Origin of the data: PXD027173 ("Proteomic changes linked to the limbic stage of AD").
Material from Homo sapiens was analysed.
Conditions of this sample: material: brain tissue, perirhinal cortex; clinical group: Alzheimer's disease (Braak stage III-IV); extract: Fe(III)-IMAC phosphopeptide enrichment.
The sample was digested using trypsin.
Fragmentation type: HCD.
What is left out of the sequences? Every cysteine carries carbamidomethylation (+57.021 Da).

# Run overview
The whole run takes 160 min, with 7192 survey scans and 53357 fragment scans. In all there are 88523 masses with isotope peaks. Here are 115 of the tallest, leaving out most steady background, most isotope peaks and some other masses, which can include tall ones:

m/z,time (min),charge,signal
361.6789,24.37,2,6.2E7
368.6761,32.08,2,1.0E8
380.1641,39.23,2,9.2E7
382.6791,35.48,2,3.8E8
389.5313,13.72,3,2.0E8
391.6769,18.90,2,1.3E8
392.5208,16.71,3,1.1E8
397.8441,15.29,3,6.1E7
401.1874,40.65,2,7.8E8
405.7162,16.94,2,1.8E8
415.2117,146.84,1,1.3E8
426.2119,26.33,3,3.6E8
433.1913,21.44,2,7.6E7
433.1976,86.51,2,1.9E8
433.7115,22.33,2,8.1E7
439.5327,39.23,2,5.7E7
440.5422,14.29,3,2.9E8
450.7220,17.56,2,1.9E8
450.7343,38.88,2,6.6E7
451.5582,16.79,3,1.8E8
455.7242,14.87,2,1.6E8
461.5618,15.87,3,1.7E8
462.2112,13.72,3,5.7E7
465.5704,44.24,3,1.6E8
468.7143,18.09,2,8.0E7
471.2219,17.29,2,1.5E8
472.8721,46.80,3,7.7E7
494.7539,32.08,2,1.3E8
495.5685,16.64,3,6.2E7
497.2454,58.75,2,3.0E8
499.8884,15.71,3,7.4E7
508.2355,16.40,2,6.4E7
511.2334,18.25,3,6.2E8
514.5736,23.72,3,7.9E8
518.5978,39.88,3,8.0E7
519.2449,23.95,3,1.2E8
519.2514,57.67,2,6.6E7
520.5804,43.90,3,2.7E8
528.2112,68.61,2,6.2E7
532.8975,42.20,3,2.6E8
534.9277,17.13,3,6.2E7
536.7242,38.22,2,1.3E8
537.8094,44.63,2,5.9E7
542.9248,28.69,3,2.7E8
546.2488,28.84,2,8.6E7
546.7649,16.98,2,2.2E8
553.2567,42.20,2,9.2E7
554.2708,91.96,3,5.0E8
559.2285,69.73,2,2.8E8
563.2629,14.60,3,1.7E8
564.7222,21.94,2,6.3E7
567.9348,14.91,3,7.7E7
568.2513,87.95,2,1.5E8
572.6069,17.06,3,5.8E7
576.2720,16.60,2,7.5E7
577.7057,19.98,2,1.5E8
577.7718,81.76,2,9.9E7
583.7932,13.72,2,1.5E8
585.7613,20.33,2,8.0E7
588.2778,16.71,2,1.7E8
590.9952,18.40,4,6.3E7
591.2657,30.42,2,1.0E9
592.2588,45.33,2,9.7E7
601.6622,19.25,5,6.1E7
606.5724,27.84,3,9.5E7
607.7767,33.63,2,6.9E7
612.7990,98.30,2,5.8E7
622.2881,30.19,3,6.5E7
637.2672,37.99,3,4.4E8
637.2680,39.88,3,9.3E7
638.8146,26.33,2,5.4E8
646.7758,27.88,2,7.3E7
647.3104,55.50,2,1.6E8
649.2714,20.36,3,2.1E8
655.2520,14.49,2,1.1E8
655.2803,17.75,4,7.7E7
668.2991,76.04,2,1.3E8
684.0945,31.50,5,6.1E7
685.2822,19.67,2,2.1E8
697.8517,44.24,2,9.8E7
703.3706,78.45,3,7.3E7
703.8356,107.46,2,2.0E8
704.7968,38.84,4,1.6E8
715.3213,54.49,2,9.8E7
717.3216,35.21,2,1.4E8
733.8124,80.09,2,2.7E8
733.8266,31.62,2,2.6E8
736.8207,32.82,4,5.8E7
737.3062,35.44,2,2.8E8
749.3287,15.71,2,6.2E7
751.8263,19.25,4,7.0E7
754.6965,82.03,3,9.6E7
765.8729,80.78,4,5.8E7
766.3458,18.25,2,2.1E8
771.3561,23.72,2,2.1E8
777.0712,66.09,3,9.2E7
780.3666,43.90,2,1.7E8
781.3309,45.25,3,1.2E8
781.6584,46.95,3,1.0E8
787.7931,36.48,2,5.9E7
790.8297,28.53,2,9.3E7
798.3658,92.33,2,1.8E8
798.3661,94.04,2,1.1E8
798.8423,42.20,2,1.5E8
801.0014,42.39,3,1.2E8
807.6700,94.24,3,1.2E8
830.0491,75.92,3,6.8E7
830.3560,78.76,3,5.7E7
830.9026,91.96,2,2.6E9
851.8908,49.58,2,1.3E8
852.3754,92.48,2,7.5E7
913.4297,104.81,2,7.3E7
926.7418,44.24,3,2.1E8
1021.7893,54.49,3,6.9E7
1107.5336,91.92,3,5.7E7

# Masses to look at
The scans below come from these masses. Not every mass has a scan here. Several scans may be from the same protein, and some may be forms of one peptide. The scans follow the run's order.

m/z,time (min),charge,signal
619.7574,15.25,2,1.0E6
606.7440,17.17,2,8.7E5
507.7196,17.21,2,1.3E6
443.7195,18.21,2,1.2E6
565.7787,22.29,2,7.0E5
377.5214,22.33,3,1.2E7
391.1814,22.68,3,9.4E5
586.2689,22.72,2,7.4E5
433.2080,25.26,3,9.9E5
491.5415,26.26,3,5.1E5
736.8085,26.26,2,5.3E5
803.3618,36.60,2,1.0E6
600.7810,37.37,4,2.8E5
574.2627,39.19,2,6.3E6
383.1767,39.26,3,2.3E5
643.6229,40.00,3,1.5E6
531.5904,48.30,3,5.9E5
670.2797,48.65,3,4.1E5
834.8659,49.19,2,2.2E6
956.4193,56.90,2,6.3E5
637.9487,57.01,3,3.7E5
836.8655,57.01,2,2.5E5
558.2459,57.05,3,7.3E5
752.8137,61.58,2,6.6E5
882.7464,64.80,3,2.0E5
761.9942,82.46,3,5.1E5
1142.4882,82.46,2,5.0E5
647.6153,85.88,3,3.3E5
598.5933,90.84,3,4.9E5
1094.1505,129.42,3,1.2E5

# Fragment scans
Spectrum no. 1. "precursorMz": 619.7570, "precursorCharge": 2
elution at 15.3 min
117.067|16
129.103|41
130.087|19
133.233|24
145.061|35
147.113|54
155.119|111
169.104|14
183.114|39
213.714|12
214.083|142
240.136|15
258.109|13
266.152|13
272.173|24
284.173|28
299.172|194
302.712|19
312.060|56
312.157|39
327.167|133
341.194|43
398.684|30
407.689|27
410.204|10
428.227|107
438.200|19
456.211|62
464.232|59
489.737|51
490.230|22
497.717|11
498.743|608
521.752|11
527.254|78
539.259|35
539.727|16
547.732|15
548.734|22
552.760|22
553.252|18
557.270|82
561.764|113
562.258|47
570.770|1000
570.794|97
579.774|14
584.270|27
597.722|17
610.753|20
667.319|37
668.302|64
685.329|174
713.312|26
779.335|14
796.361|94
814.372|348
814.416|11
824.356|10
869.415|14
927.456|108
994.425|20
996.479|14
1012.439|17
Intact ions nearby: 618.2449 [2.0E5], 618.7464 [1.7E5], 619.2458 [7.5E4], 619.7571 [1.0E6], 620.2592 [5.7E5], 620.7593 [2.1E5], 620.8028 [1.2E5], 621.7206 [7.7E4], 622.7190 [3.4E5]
Peptide matches:
1) SGS(ph)IEQESGHK (very strong, 99%)
Peak labels: 117.067 a2, 129.103 y1-18, 130.087 y1-17, 145.061 b2, 147.113 y1, 214.083 b3-98, 258.109 int. EQ, 284.173 y2, 312.060 b3, 327.167 b4-98, 341.194 y3, 398.684 y7-18^2, 407.689 y7^2, 428.227 y4, 456.211 b5-98, 464.232 y8^2, 497.717 b10-98^2, 498.743 y9-98^2, 527.254 y10-98^2, 539.259 y5-18, 547.732 y9^2, 557.270 y5, 570.770 parent-98^2, 584.270 b6-98, 610.753 parent-18^2, 667.319 y6-18, 668.302 y6-17, 685.329 y6, 713.312 b7-98, 796.361 y7-18, 814.372 y7, 927.456 y8, 994.425 b10-98, 996.479 y9-98

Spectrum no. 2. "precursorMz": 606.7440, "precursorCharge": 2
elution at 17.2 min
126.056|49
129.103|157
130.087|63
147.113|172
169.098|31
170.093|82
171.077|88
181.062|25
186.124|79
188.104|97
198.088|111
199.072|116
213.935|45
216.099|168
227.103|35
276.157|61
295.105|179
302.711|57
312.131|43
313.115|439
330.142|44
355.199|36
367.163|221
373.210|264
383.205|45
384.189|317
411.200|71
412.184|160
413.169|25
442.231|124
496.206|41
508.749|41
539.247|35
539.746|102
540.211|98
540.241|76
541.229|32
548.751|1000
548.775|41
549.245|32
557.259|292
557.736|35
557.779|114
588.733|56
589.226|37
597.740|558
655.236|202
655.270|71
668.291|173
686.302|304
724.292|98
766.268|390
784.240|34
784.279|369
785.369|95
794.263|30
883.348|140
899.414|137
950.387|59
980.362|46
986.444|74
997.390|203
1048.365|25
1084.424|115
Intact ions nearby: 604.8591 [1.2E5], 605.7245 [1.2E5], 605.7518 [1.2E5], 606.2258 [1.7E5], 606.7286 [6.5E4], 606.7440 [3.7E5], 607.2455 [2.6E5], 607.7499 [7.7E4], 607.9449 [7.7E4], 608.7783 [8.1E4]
Peptide matches:
1) QSNVEDS(ph)PEK (very strong, 99%)
Peak labels: 129.103 y1-18, 130.087 y1-17, 147.113 y1, 188.104 a2, 198.088 b2-18, 199.072 b2-17, 216.099 b2, 227.103 int. PE, 276.157 y2, 312.131 b3-18, 313.115 b3-17, 330.142 b3, 355.199 y3-18, 373.210 y3, 411.200 b4-18, 412.184 b4-17, 442.231 y4-98, 540.211 y4, 540.241 b5-18, 541.229 b5-17, 557.259 y5-98, 597.740 parent-18^2, 655.236 y5, 655.270 b6-18, 686.302 y6-98, 766.268 y6-18, 784.279 y6, 785.369 y7-98, 883.348 y7, 899.414 y8-98, 980.362 y8-17, 986.444 y9-98, 997.390 y8, 1048.365 b9-18, 1084.424 y9

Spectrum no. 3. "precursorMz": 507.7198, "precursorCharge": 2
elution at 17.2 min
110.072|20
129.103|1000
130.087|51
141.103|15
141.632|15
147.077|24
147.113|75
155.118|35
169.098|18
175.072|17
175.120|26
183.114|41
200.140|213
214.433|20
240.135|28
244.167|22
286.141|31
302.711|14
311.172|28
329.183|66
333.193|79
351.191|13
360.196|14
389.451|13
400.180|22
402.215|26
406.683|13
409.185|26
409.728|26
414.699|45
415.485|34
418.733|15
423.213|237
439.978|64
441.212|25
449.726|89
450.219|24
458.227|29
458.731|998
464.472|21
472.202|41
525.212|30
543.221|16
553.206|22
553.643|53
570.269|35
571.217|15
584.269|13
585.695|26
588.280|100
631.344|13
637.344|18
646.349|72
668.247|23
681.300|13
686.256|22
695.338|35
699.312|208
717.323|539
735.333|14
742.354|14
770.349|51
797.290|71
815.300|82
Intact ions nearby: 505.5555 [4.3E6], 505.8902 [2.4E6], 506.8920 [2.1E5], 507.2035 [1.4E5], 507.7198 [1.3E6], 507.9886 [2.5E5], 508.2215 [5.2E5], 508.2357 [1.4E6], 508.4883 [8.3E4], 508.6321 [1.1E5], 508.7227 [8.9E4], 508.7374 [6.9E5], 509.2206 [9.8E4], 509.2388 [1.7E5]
Peptide matches:
1) AKEEGS(ph)WK (very strong, 99%)
Peak labels: 129.103 y1-18, 130.087 y1-17, 147.113 y1, 183.114 b2-17, 200.140 b2, 311.172 b3-18, 329.183 b3, 333.193 y2, 402.215 y3-98, 423.213 y7-98^2, 458.227 b4, 458.731 parent-98^2, 472.202 y7^2, 584.269 b6-98, 588.280 y5-98, 668.247 y5-18, 686.256 y5, 717.323 y6-98, 770.349 b7-98, 797.290 y6-18, 815.300 y6

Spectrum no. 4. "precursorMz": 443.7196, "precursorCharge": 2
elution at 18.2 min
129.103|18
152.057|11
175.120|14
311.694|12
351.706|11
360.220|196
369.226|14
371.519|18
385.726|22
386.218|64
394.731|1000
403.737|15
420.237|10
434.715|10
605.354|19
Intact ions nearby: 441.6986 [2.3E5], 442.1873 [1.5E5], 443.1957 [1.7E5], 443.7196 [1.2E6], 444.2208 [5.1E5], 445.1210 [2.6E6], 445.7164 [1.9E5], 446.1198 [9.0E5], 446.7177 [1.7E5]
Peptide matches:
1) S(ph)PPRPPR (strong, 85%)
2) another sequence or form (very weak, 15%)
Peak labels: 175.120 y1, 311.694 y5^2, 351.706 y6-17^2, 360.220 y6^2, 369.226 y3, 394.731 parent-98^2, 420.237 b4-98, 434.715 parent-18^2, 605.354 y5-17

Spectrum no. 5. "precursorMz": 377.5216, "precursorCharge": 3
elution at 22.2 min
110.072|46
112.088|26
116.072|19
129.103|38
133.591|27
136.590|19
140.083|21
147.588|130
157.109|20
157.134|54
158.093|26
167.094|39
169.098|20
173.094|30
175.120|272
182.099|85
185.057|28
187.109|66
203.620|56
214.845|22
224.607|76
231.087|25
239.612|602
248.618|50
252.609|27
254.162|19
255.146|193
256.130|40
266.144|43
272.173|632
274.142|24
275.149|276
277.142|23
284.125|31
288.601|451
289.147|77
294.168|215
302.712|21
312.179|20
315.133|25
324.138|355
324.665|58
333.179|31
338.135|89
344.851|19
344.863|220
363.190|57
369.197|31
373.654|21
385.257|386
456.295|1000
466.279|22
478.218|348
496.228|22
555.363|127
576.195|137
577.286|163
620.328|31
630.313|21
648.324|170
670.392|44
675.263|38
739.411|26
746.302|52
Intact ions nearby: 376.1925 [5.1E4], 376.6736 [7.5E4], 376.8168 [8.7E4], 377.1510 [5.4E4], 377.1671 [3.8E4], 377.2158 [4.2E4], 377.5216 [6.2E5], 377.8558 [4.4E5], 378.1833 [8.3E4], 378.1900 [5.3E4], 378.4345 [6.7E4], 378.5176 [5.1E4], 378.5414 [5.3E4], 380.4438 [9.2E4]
Peptide matches:
1) RHS(ph)DVALPR (very strong, 99%)
Peak labels: 110.072 H immonium, 112.088 R-17 immonium, 136.590 y2^2, 147.588 b2^2, 157.109 y1-18, 158.093 y1-17, 175.120 y1, 182.099 b3-98^2, 231.087 b3^2, 239.612 b4-98^2, 254.162 y2-18, 255.146 y2-17, 272.173 y2, 277.142 b2-17, 288.601 b4^2, 289.147 b5-98^2, 294.168 b2, 324.665 b6-98^2, 338.135 b5^2, 344.863 parent-98^3, 363.190 b3-98, 373.654 b6^2, 385.257 y3, 456.295 y4, 478.218 b4-98, 555.363 y5, 576.195 b4, 577.286 b5-98, 648.324 b6-98, 670.392 y6, 675.263 b5, 739.411 y7-98, 746.302 b6

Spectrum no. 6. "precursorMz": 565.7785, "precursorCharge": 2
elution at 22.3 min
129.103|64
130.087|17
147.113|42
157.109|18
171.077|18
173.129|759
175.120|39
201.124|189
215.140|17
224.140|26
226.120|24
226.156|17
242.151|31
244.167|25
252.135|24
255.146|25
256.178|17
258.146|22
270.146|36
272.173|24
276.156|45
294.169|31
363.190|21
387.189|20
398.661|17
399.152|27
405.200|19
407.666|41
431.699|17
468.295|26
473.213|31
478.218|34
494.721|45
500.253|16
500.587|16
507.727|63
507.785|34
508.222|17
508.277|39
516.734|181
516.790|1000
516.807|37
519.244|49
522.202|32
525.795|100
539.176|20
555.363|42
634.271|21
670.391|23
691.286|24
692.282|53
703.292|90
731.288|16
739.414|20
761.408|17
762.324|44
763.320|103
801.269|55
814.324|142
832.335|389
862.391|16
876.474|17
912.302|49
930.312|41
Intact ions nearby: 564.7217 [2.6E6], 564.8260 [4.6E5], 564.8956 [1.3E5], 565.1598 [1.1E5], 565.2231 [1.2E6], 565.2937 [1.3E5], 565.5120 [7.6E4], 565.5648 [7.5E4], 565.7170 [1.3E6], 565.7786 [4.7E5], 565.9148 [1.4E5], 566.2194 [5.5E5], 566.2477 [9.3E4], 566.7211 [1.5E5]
The same neutral mass as scan 5, at another charge and at about the same time. Shared peaks include that scan's b2, y1, y2, y5 and y6.
Peptide matches:
1) RHS(ph)DVALPR (very strong, 99%)
Peak labels: 157.109 y1-18, 175.120 y1, 255.146 y2-17, 272.173 y2, 276.156 b2-18, 294.169 b2, 363.190 b3-98, 478.218 b4-98, 516.790 parent-98^2, 555.363 y5, 670.391 y6, 739.414 y7-98, 761.408 b7-98, 876.474 y8-98

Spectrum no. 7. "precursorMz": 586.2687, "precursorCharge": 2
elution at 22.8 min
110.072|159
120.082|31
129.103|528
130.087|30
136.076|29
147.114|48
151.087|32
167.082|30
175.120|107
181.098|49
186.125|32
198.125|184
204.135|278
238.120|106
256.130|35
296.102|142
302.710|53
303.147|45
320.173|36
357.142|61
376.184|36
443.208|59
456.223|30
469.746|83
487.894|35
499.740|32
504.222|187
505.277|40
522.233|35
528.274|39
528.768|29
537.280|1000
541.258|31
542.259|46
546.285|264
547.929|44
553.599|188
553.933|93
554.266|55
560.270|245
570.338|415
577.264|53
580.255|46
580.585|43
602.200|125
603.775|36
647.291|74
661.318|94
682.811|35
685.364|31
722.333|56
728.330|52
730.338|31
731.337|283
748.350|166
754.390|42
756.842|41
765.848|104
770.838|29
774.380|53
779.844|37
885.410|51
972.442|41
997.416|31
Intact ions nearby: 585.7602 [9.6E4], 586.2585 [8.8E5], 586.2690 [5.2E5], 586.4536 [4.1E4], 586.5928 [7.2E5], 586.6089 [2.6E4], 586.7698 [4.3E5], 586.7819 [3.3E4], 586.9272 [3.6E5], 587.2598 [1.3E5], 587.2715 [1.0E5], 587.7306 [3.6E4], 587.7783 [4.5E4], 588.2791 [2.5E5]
Peptide matches:
1) YRS(ph)DPNLAR (very strong, 99%)
Peak labels: 136.076 Y immonium, 175.120 y1, 303.147 b2-17, 320.173 b2, 504.222 b4-98, 537.280 parent-98^2, 570.338 y5, 577.264 parent-18^2, 602.200 b4, 685.364 y6, 754.390 y7-98, 997.416 b8

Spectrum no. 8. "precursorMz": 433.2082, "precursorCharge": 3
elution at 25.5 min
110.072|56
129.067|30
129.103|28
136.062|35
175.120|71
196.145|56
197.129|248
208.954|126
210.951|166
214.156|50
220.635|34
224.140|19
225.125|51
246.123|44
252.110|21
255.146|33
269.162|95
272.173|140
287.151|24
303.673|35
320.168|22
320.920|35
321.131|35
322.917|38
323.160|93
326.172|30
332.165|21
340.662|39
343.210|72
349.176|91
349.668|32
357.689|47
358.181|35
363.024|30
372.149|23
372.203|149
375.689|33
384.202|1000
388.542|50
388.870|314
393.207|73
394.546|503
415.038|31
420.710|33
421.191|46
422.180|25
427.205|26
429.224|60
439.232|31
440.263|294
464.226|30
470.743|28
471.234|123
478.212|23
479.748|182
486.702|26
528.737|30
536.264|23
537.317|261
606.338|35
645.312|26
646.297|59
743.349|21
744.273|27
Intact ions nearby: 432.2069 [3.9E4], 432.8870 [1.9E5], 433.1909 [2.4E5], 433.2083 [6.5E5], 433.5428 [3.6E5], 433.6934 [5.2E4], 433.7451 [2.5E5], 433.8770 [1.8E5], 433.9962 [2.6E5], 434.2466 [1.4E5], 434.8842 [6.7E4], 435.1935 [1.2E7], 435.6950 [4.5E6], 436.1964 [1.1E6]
Peptide matches:
1) QLTNHS(ph)PPAPR (very strong, 99%)
Peak labels: 110.072 H immonium, 175.120 y1, 214.156 a2, 220.635 y4^2, 224.140 b2-18, 225.125 b2-17, 255.146 y2-17, 269.162 y5^2, 272.173 y2, 303.673 y6-98^2, 326.172 b3-17, 332.165 b6-98^2, 343.210 y3, 372.149 b6-18^2, 372.203 y7-98^2, 421.191 y7^2, 427.205 parent-18^3, 439.232 b4-18, 440.263 y4, 478.212 b8^2, 479.748 y9-98^2, 528.737 y9^2, 537.317 y5, 606.338 y6-98, 744.273 b6-17

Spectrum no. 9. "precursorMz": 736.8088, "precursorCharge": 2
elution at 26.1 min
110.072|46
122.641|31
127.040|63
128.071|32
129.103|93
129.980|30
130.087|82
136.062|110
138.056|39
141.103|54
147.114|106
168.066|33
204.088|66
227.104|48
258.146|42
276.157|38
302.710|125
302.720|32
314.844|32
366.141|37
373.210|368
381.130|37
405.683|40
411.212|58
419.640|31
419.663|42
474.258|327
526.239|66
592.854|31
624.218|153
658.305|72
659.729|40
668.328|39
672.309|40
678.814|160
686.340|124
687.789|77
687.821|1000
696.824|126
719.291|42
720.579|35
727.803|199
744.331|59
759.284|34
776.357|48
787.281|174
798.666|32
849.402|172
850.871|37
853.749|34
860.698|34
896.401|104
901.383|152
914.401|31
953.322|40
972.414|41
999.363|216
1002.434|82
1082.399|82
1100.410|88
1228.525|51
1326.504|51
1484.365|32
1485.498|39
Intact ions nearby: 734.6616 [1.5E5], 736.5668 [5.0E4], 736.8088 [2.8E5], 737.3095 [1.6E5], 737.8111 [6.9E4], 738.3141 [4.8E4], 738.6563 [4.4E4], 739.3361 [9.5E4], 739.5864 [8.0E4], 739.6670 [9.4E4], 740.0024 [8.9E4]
Peptide matches:
1) GRS(ph)QDYPDTPEK (very strong, 99%)
Peak labels: 129.103 y1-18, 130.087 y1-17, 147.114 y1, 227.104 int. PE, 258.146 y2-18, 276.157 y2, 373.210 y3, 381.130 b3, 411.212 b4-98, 474.258 y4, 526.239 b5-98, 624.218 b5, 668.328 y6-18, 686.340 y6, 687.821 parent-98^2, 727.803 parent-18^2, 759.284 a6, 787.281 b6, 849.402 y7, 901.383 b8-98, 999.363 b8, 1002.434 b9-98, 1082.399 b9-18, 1100.410 b9, 1228.525 b11-98, 1326.504 b11

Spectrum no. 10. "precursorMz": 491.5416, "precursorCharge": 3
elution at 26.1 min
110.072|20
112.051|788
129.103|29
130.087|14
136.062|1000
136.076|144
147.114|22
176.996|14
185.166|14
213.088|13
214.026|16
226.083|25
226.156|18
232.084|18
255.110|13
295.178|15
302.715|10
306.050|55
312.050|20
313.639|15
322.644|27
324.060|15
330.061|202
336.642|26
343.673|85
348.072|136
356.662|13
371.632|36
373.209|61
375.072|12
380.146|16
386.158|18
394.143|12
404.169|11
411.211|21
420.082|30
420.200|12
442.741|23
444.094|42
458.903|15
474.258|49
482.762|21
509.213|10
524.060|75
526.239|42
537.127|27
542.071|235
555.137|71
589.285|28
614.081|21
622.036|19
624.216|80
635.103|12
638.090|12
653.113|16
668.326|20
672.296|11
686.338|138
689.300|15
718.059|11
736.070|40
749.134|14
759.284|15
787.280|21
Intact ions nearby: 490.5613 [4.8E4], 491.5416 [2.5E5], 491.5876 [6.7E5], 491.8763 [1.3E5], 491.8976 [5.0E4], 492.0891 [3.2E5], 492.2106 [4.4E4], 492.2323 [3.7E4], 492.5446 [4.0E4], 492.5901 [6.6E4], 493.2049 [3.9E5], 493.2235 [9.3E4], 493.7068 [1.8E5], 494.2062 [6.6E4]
The same neutral mass as scan 9, in a different charge state and at about the same time. Shared peaks include that scan's b5, b6, y1, y3, y4 and y6.
Peptide matches:
1) GRS(ph)QDYPDTPEK (very strong, 99%)
Peak labels: 129.103 y1-18, 130.087 y1-17, 136.076 Y immonium, 147.114 y1, 343.673 y6^2, 373.209 y3, 394.143 b6^2, 411.211 b4-98, 474.258 y4, 526.239 b5-98, 589.285 y5, 624.216 b5, 668.326 y6-18, 686.338 y6, 689.300 b6-98, 759.284 a6, 787.280 b6

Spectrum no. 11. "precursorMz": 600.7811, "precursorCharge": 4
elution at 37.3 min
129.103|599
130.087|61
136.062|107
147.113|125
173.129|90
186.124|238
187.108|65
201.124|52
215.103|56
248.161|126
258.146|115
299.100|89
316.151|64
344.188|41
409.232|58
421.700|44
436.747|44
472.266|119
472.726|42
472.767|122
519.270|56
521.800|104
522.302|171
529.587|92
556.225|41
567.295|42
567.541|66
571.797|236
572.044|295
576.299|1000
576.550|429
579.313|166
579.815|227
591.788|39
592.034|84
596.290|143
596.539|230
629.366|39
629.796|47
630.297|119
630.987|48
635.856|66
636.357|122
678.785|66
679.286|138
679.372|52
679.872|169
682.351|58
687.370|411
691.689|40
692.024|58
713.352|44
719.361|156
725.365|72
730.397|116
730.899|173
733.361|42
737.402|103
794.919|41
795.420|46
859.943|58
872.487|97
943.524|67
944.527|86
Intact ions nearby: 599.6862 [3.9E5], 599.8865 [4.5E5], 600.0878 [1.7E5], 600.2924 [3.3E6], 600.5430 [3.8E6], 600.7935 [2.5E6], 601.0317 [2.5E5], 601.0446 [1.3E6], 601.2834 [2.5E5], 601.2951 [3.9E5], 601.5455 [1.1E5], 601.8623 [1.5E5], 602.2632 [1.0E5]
Peptide matches:
1) NDSLSS(ph)DQSESVRPSPPKPHR (very weak, 35%)
2) KSDGVKESSESTNTTIEDEDTK (very weak, 10%)
3) NDSLS(ph)SDQSESVRPSPPKPHR (very weak, 10%)
4) NDS(ph)LSSDQSESVRPSPPKPHR (very weak, 5%)
5) another sequence or form (weak, 40%)
Peak labels for the leading candidate: 299.100 b3-18, 409.232 y3, 629.366 y11^2, 737.402 y13^2

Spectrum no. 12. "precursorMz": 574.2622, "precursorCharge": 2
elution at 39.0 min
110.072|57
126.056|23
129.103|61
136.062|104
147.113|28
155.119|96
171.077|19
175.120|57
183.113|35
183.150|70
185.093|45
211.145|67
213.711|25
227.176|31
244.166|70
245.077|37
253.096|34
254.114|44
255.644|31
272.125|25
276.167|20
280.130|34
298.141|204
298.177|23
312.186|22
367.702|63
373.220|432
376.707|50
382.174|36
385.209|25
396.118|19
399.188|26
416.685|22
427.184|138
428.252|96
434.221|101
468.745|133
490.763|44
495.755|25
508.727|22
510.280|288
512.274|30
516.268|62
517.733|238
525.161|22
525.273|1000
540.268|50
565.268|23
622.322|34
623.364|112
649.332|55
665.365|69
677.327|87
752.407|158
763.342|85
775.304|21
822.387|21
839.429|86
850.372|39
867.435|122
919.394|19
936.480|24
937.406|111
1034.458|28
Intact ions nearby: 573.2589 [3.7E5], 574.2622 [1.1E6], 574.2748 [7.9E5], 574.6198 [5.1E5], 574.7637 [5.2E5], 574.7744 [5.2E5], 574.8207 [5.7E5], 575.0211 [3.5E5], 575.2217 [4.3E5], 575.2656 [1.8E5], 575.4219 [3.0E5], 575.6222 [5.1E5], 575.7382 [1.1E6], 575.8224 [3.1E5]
Peptide matches:
1) S(ph)LDEIHPTR (very strong, 99%)
Peak labels: 110.072 H immonium, 175.120 y1, 183.113 b2-98, 245.077 int. DE, 253.096 a2, 255.644 y4^2, 276.167 y2, 298.141 b3-98, 312.186 y5^2, 367.702 y6-18^2, 373.220 y3, 376.707 y6^2, 396.118 b3, 427.184 b4-98, 434.221 y7^2, 490.763 y8^2, 510.280 y4, 525.161 b4, 525.273 parent-98^2, 540.268 b5-98, 623.364 y5, 677.327 b6-98, 752.407 y6, 775.304 b6, 867.435 y7

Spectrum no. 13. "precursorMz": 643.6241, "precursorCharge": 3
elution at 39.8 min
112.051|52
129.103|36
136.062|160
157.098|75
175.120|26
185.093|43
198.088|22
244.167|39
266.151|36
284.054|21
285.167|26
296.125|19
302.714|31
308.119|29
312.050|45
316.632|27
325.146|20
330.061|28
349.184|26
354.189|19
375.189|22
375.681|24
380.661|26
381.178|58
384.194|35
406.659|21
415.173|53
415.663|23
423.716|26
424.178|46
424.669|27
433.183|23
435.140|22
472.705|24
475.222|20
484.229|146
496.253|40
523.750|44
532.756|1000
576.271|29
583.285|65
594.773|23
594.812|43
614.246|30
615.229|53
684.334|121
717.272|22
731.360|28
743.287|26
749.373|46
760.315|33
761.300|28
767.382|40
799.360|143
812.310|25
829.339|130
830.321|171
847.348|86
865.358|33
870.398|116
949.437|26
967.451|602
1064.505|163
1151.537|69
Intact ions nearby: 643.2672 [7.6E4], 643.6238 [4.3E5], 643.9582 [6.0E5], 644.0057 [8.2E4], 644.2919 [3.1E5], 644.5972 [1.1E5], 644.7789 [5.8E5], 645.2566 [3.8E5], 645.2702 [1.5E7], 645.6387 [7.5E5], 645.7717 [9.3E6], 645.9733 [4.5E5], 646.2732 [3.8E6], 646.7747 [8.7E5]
Peptide matches:
1) QRS(ph)PTQSPPADTSFSSR (very strong, 98%)
Peak labels: 157.098 int. SP-28, 175.120 y1, 185.093 int. SP, 266.151 int. PPA, 285.167 b2, 316.632 b5-18^2, 349.184 y3, 354.189 b3-98, 380.661 b6-18^2, 381.178 int. PPAD, 384.194 b7-98^2, 424.669 b7-17^2, 433.183 b7^2, 435.140 b3-17, 472.705 b8-18^2, 475.222 y9-18^2, 484.229 y9^2, 496.253 y4, 523.750 y10-18^2, 532.756 y10^2, 576.271 y11^2, 583.285 y5, 684.334 y6, 760.315 b6-18, 761.300 b6-17, 767.382 b7-98, 799.360 y7, 847.348 b7-18, 865.358 b7, 870.398 y8, 949.437 y9-18, 967.451 y9, 1064.505 y10, 1151.537 y11

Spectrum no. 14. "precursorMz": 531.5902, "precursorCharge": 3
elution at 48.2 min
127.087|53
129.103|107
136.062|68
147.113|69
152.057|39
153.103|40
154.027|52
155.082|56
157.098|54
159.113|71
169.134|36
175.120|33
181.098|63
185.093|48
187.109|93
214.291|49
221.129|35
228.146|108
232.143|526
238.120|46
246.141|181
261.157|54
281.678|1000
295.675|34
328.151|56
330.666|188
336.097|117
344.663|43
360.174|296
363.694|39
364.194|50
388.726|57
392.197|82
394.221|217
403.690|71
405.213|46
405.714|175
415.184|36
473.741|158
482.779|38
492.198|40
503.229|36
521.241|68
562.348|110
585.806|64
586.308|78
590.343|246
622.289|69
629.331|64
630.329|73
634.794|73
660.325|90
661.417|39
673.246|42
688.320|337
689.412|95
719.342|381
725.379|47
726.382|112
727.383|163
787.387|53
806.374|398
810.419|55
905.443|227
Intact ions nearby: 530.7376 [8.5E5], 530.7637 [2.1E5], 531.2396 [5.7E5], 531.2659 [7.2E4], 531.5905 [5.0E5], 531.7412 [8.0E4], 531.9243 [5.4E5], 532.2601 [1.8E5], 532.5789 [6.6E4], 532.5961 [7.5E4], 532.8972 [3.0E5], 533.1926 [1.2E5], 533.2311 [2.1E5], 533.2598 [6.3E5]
Peptide matches:
1) RAPS(ph)PVVSPTEMNK (very strong, 99%)
Peak labels: 129.103 y1-18, 147.113 y1, 157.098 int. SP-28, 159.113 int. VS-28, 185.093 int. SP, 187.109 int. VS, 228.146 b2, 246.141 b5-98^2, 261.157 y2, 295.675 b6-98^2, 328.151 int. PTE, 336.097 int. APS(ph), 344.663 b6^2, 360.174 y6^2, 388.726 b8-98^2, 392.197 y3, 394.221 b4-98, 403.690 y7^2, 415.184 int. SPTE, 492.198 b4, 503.229 y4-18, 521.241 y4, 590.343 b6-98, 622.289 y5, 660.325 a6, 688.320 b6, 689.412 b7-98, 719.342 y6, 787.387 b7, 806.374 y7, 905.443 y8

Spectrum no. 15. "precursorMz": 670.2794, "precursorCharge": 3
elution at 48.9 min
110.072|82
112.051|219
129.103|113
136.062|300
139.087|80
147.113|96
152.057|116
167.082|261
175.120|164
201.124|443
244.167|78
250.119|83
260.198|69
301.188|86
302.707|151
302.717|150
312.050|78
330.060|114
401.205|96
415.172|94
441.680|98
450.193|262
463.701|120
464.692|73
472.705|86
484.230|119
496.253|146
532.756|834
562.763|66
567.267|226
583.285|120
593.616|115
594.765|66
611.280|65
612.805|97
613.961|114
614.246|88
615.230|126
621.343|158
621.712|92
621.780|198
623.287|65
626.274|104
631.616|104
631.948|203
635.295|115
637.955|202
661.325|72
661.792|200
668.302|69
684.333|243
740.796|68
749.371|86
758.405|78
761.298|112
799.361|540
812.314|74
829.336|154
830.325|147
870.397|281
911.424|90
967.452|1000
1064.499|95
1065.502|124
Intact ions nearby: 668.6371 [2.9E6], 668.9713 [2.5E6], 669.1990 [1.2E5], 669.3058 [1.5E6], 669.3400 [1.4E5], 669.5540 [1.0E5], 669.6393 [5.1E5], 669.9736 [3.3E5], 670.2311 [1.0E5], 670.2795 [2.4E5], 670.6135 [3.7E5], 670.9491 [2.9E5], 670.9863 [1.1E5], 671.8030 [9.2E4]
Against scan 13, this peptide measures about 79.97 Da heavier. Shared peaks include scan 13's y5, y6, y7, y8, y9, y9^2, y10 and y10^2.
Peptide matches:
1) QRS(ph)PTQS(ph)PPADTSFSSR (strong, 85%)
2) QRSPT(ph)QS(ph)PPADTSFSSR (very weak, 10%)
Peak labels for the leading candidate: 175.120 y1, 472.705 b8-98^2, 484.230 y9^2, 496.253 y4, 532.756 y10^2, 567.267 y11-98^2, 583.285 y5, 684.333 y6, 761.298 b6-17, 799.361 y7, 870.397 y8, 967.452 y9, 1064.499 y10, 1065.502 y10 isotope

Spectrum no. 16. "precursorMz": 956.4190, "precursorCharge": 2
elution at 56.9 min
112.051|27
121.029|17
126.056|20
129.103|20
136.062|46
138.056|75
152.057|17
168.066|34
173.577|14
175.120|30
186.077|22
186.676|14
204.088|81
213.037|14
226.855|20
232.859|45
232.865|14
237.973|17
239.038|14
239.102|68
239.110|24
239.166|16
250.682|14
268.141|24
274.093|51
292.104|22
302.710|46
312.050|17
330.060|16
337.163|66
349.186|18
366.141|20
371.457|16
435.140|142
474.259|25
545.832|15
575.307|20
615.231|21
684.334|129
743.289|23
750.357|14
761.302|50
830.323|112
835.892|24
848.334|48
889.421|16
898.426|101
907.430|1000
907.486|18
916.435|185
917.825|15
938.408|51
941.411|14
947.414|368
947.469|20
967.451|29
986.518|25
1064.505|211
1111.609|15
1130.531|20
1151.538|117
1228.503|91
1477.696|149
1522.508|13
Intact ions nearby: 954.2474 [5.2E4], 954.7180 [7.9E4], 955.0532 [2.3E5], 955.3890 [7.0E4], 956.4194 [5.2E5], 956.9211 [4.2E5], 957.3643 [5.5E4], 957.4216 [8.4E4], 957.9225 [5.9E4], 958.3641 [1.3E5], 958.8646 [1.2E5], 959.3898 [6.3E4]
Against scan 13, this peptide measures about 17.03 Da lighter. The peaks in common include scan 13's y1, y3, y6, y9, y10 and y11. Shifted by that mass: scan 13's b2 to 268.141, b7 to 848.334.
Peptide matches:
1) (pyro)-QRS(ph)PTQSPPADTSFSSR (very strong, 99%)
Peak labels: 175.120 y1, 268.141 b2, 337.163 b3-98, 349.186 y3, 435.140 b3, 615.231 b5-18, 684.334 y6, 743.289 b6-18, 750.357 b7-98, 761.302 b6, 830.323 b7-18, 848.334 b7, 907.430 parent-98^2, 947.414 parent-18^2, 967.451 y9, 1064.505 y10, 1130.531 b11-98, 1151.538 y11, 1228.503 b11, 1477.696 y14

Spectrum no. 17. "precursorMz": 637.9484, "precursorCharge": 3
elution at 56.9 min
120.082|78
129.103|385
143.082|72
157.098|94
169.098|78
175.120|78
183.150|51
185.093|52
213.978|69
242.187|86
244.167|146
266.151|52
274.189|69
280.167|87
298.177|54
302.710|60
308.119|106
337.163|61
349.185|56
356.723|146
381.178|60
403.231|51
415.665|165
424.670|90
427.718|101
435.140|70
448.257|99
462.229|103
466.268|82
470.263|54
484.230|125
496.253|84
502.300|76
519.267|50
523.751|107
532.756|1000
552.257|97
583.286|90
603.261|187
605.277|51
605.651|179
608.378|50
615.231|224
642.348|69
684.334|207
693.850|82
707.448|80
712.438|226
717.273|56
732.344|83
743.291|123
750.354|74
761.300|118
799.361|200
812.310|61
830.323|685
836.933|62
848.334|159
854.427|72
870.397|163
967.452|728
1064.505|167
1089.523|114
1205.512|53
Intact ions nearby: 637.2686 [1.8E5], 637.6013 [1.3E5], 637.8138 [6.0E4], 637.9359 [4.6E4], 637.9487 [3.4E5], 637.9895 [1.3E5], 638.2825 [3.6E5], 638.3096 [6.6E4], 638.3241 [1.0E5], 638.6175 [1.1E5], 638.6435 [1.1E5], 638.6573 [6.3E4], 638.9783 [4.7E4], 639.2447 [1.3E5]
Same neutral mass as scan 16, in a different charge state and at about the same time. The peaks in common include scan 16's b3, b6, b7, y1, y3, y6, y9 and y10.
Peptide matches:
1) (pyro)-QRS(ph)PTQSPPADTSFSSR (very strong, 99%)
Peak labels: 120.082 F immonium, 157.098 int. SP-28, 169.098 int. PA, 175.120 y1, 185.093 int. SP, 266.151 int. PPA, 308.119 b5-18^2, 337.163 b3-98, 349.185 y3, 381.178 int. PPAD, 415.665 b7-18^2, 424.670 b7^2, 435.140 b3, 484.230 y9^2, 496.253 y4, 523.751 y10-18^2, 532.756 y10^2, 583.286 y5, 615.231 b5-18, 684.334 y6, 743.291 b6-18, 750.354 b7-98, 761.300 b6, 799.361 y7, 830.323 b7-18, 848.334 b7, 870.397 y8, 967.452 y9, 1064.505 y10

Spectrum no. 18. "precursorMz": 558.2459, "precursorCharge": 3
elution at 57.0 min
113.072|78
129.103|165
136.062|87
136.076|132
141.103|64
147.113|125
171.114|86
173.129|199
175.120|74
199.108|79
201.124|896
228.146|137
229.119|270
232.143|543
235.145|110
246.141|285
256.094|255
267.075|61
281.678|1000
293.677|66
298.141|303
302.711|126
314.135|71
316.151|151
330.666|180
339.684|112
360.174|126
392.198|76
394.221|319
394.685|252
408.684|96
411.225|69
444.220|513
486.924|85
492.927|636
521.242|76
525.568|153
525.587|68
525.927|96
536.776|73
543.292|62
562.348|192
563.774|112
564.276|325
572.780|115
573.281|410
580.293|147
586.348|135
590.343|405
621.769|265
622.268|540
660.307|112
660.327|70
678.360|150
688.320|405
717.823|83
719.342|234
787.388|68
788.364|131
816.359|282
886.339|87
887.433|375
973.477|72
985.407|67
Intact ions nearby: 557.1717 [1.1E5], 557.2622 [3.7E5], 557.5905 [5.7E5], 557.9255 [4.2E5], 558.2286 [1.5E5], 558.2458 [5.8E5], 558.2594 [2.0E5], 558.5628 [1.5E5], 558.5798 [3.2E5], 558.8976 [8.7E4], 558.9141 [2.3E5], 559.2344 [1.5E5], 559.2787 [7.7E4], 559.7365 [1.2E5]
Compared with scan 14, this peptide measures about 79.97 Da heavier. Recurring here: that scan's b2, b6, b7, y1, y3, y4, y6 and y6^2. Shifted by that mass: that scan's y7 to 886.339, y8 to 985.407.
Peptide matches:
1) RAPS(ph)PVVS(ph)PTEMNK (very strong, 99%)
Peak labels: 129.103 y1-18, 147.113 y1, 228.146 b2, 246.141 b5-98^2, 360.174 y6^2, 392.198 y3, 394.221 b4-98, 394.685 y7-98^2, 444.220 y8-98^2, 521.242 y4, 525.587 parent-98^3, 525.927 parent-98^3 isotope, 590.343 b6-98, 660.327 a6, 688.320 b6, 719.342 y6, 787.388 b7, 788.364 y7-98, 886.339 y7, 887.433 y8-98, 985.407 y8

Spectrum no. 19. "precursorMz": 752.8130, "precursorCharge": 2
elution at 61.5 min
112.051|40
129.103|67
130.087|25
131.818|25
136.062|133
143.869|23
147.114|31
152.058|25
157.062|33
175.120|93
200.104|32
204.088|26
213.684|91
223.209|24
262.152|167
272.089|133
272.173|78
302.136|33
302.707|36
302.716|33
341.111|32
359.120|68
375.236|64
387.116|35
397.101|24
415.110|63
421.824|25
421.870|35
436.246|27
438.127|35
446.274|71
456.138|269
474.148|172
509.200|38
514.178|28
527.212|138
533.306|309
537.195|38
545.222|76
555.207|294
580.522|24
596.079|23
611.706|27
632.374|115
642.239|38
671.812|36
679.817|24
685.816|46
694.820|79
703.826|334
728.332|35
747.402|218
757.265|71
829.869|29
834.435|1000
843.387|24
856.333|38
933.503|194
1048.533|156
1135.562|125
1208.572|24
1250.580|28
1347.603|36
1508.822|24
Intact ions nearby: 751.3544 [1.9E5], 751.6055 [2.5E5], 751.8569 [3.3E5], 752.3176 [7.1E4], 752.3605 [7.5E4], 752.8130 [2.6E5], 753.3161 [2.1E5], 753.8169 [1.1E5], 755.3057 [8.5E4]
Peptide matches:
1) SS(ph)DSDVSDVSAISR (weak, 55%)
2) S(ph)SDSDVSDVSAISR (weak, 40%)
Peak labels for the leading candidate: 157.062 b2-98, 175.120 y1, 262.152 y2, 272.089 b3-98, 302.136 int. SDV, 359.120 b4-98, 375.236 y3, 446.274 y4, 474.148 b5-98, 533.306 y5, 632.374 y6, 703.826 parent-98^2, 747.402 y7, 834.435 y8, 933.503 y9, 1048.533 y10, 1135.562 y11, 1250.580 y12

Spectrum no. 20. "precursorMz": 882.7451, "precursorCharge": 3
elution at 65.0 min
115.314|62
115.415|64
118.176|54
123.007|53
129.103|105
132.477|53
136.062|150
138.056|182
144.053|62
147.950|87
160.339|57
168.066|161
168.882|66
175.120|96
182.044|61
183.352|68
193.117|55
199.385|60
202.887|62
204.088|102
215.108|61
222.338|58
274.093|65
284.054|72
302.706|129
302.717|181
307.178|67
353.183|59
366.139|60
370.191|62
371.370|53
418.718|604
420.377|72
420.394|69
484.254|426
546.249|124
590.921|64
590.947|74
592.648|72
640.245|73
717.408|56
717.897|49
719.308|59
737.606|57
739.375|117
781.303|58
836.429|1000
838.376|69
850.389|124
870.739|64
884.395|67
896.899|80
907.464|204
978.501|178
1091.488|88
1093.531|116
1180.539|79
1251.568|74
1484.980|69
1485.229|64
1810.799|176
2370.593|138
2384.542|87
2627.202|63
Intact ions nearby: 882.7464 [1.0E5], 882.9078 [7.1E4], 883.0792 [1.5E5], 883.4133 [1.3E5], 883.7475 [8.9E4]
Peptide matches:
1) SRSQT(ph)PLSTAAASSQDAAPPSAPPDR (weak, 40%)
2) SRS(ph)QTPLSTAAASSQDAAPPSAPPDR (very weak, 25%)
3) S(ph)RSQTPLSTAAASSQDAAPPSAPPDR (very weak, 20%)
Peak labels for the leading candidate: 175.120 y1, 353.183 int. APPS, 370.191 y7^2, 418.718 y8^2, 484.254 y4, 546.249 b10-18^2, 640.245 b5, 739.375 y7, 836.429 y8, 850.389 b7, 896.899 b18-18^2, 907.464 y9, 978.501 y10, 1091.488 b10-18, 1093.531 y11, 1180.539 b11, 1251.568 b12, 1810.799 b18

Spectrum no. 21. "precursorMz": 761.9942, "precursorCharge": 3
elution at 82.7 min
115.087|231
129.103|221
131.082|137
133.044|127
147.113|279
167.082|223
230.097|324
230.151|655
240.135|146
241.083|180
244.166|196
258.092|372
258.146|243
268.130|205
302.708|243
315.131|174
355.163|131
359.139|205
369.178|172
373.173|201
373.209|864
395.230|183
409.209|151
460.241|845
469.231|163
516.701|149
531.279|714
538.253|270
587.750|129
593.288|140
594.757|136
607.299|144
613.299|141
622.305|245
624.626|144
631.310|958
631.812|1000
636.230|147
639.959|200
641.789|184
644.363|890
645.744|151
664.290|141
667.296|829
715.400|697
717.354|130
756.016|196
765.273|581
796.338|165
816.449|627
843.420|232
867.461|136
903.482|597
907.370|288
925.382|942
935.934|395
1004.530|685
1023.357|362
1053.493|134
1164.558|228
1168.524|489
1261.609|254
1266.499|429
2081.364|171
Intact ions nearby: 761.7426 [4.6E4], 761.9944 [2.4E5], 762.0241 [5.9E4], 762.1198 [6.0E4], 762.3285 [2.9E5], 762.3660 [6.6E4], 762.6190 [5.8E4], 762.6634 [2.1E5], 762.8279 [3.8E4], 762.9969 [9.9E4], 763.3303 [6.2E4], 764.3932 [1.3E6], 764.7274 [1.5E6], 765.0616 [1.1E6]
Peptide matches:
1) EEPLS(ph)EEEPCTSTAIASPEK (very strong, 99%)
Peak labels: 129.103 y1-18, 133.044 C(cam) immonium, 147.113 y1, 230.097 int. PC-28, 241.083 b2-18, 258.092 int. PC, 258.146 y2-18, 359.139 int. PCT, 373.209 y3, 460.241 y4, 469.231 b4, 531.279 y5, 538.253 b5-98, 622.305 y12-18^2, 631.310 y12^2, 631.812 y12^2 isotope, 636.230 b5, 644.363 y6, 667.296 b6-98, 715.400 y7, 765.273 b6, 796.338 b7-98, 816.449 y8, 903.482 y9, 925.382 b8-98, 1004.530 y10, 1023.357 b8, 1164.558 y11, 1261.609 y12

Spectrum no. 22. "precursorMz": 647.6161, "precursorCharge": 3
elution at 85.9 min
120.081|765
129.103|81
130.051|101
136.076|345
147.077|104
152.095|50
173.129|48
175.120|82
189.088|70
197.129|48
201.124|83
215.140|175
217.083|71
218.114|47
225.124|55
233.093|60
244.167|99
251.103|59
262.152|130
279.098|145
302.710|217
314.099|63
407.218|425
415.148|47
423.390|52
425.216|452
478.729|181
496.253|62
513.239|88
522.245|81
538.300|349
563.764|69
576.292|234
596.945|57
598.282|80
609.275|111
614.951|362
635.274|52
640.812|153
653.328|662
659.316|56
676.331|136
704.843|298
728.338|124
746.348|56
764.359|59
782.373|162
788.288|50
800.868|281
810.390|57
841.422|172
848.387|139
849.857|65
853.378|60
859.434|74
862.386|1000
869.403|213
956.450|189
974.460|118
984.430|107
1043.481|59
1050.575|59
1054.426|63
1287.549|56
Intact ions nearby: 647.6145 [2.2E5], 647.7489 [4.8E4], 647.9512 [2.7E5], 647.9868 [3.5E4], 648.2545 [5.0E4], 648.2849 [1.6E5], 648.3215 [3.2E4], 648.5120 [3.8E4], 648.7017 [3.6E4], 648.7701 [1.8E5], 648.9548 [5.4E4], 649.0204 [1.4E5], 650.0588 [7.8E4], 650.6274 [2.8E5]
Peptide matches:
1) ELDRYS(ph)LDSEDLYSR (very strong, 99%)
Peak labels: 136.076 Y immonium, 175.120 y1, 215.140 a2, 225.124 b2-18, 262.152 y2, 425.216 y3, 496.253 b4-18, 538.300 y4, 614.951 parent-98^3, 653.328 y5, 659.316 b5-18, 746.348 b6-98, 764.359 y6-18, 782.373 y6, 800.868 y13-98^2, 849.857 y13^2, 859.434 b7-98, 869.403 y7, 974.460 b8-98, 984.430 y8, 1054.426 b8-18

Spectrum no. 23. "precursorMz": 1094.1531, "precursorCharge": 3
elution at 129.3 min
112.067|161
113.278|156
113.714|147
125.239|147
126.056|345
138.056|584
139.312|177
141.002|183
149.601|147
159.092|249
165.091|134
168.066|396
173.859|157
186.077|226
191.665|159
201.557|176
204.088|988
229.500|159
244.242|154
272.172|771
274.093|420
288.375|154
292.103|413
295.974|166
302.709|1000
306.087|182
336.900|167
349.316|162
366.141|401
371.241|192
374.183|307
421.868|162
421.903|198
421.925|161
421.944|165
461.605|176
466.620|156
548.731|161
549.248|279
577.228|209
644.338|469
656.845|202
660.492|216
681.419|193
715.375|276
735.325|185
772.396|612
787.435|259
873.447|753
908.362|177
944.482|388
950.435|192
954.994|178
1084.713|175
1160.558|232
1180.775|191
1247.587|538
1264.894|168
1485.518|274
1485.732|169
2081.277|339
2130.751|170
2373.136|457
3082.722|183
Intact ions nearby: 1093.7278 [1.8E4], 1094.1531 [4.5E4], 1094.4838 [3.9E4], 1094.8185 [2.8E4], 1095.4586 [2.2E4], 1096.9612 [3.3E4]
Peptide matches:
1) SGAWFFGS(ph)GPQQTSQDGTLSDTATGAGSEVPR as its M+1 isotope (very weak, 30%)
2) SGAWFFGSGPQQTS(ph)QDGTLSDTATGAGSEVPR as its M+1 isotope (very weak, 20%)
3) S(ph)GAWFFGSGPQQTSQDGTLSDTATGAGSEVPR as its M+1 isotope (very weak, 15%)
4) SGAWFFGSGPQQTSQDGT(ph)LSDTATGAGSEVPR as its M+1 isotope (very weak, 15%)
5) another sequence or form (very weak, 20%)
Peak labels for the leading candidate: 159.092 W immonium, 272.172 y2, 371.241 y3, 549.248 b5, 644.338 y6, 715.375 y7, 735.325 b7-18, 772.396 y8, 873.447 y9, 944.482 y10, 1160.558 y12, 1247.587 y13

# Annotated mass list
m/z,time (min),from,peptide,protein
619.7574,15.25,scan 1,SGS(ph)IEQESGHK,a variant or close relative of RIMS1
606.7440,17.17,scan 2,QSNVEDS(ph)PEK,SHANK2
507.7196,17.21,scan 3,AKEEGS(ph)WK,ATP1B1
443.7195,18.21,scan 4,S(ph)PPRPPR,CDK11A (or a close relative)
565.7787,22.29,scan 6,RHS(ph)DVALPR,RIMS1
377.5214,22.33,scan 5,RHS(ph)DVALPR,RIMS1
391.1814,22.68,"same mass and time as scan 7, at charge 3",YRS(ph)DPNLAR,RIMS1 (or a close relative)
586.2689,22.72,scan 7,YRS(ph)DPNLAR,RIMS1 (or a close relative)
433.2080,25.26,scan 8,QLTNHS(ph)PPAPR,RIMS1
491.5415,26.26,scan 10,GRS(ph)QDYPDTPEK,RIMS1
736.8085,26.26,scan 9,GRS(ph)QDYPDTPEK,RIMS1
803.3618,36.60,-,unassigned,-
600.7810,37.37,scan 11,NDSLSS(ph)DQSESVRPSPPKPHR (only a guess),"RIMS1, if the peptide is right"
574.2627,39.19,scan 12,S(ph)LDEIHPTR,RIMS1
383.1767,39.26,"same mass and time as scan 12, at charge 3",S(ph)LDEIHPTR,RIMS1
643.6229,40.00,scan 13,QRS(ph)PTQSPPADTSFSSR,RIMS1
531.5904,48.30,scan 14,RAPS(ph)PVVSPTEMNK,SHANK2
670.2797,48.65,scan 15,QRS(ph)PTQS(ph)PPADTSFSSR (site uncertain),RIMS1
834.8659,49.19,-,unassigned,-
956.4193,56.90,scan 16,(pyro)-QRS(ph)PTQSPPADTSFSSR,RIMS1
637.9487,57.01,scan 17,(pyro)-QRS(ph)PTQSPPADTSFSSR,RIMS1
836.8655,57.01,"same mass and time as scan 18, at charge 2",RAPS(ph)PVVS(ph)PTEMNK,SHANK2
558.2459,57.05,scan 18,RAPS(ph)PVVS(ph)PTEMNK,SHANK2
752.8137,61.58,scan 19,SS(ph)DSDVSDVSAISR (site uncertain),RIMS1
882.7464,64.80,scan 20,SRSQT(ph)PLSTAAASSQDAAPPSAPPDR (site uncertain),RIMS1
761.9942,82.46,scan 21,EEPLS(ph)EEEPCTSTAIASPEK,NOP58
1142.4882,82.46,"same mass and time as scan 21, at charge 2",EEPLS(ph)EEEPCTSTAIASPEK,NOP58
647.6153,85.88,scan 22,ELDRYS(ph)LDSEDLYSR,SHANK2
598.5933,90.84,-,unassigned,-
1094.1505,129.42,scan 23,SGAWFFGS(ph)GPQQTSQDGTLSDTATGAGSEVPR as its M+1 isotope (only a guess),"RIMS1, if the peptide is right"

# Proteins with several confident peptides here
- Scans 1, 5, 6, 7, 8, 9, 10, 12, 13, 15, 16, 17, 19 and 20: 9 peptides of Regulating synaptic membrane exocytosis protein 1 (RIMS1, Q86UR5) or of its close relatives. Scans 11 and 23 may belong here too.
- Scans 2, 14, 18 and 22: 3 peptides of SH3 and multiple ankyrin repeat domains protein 2 (SHANK2, Q9UPX8). These scans cover residues 955-969, 1016-1025 and 1706-1719 of its 1849 residues.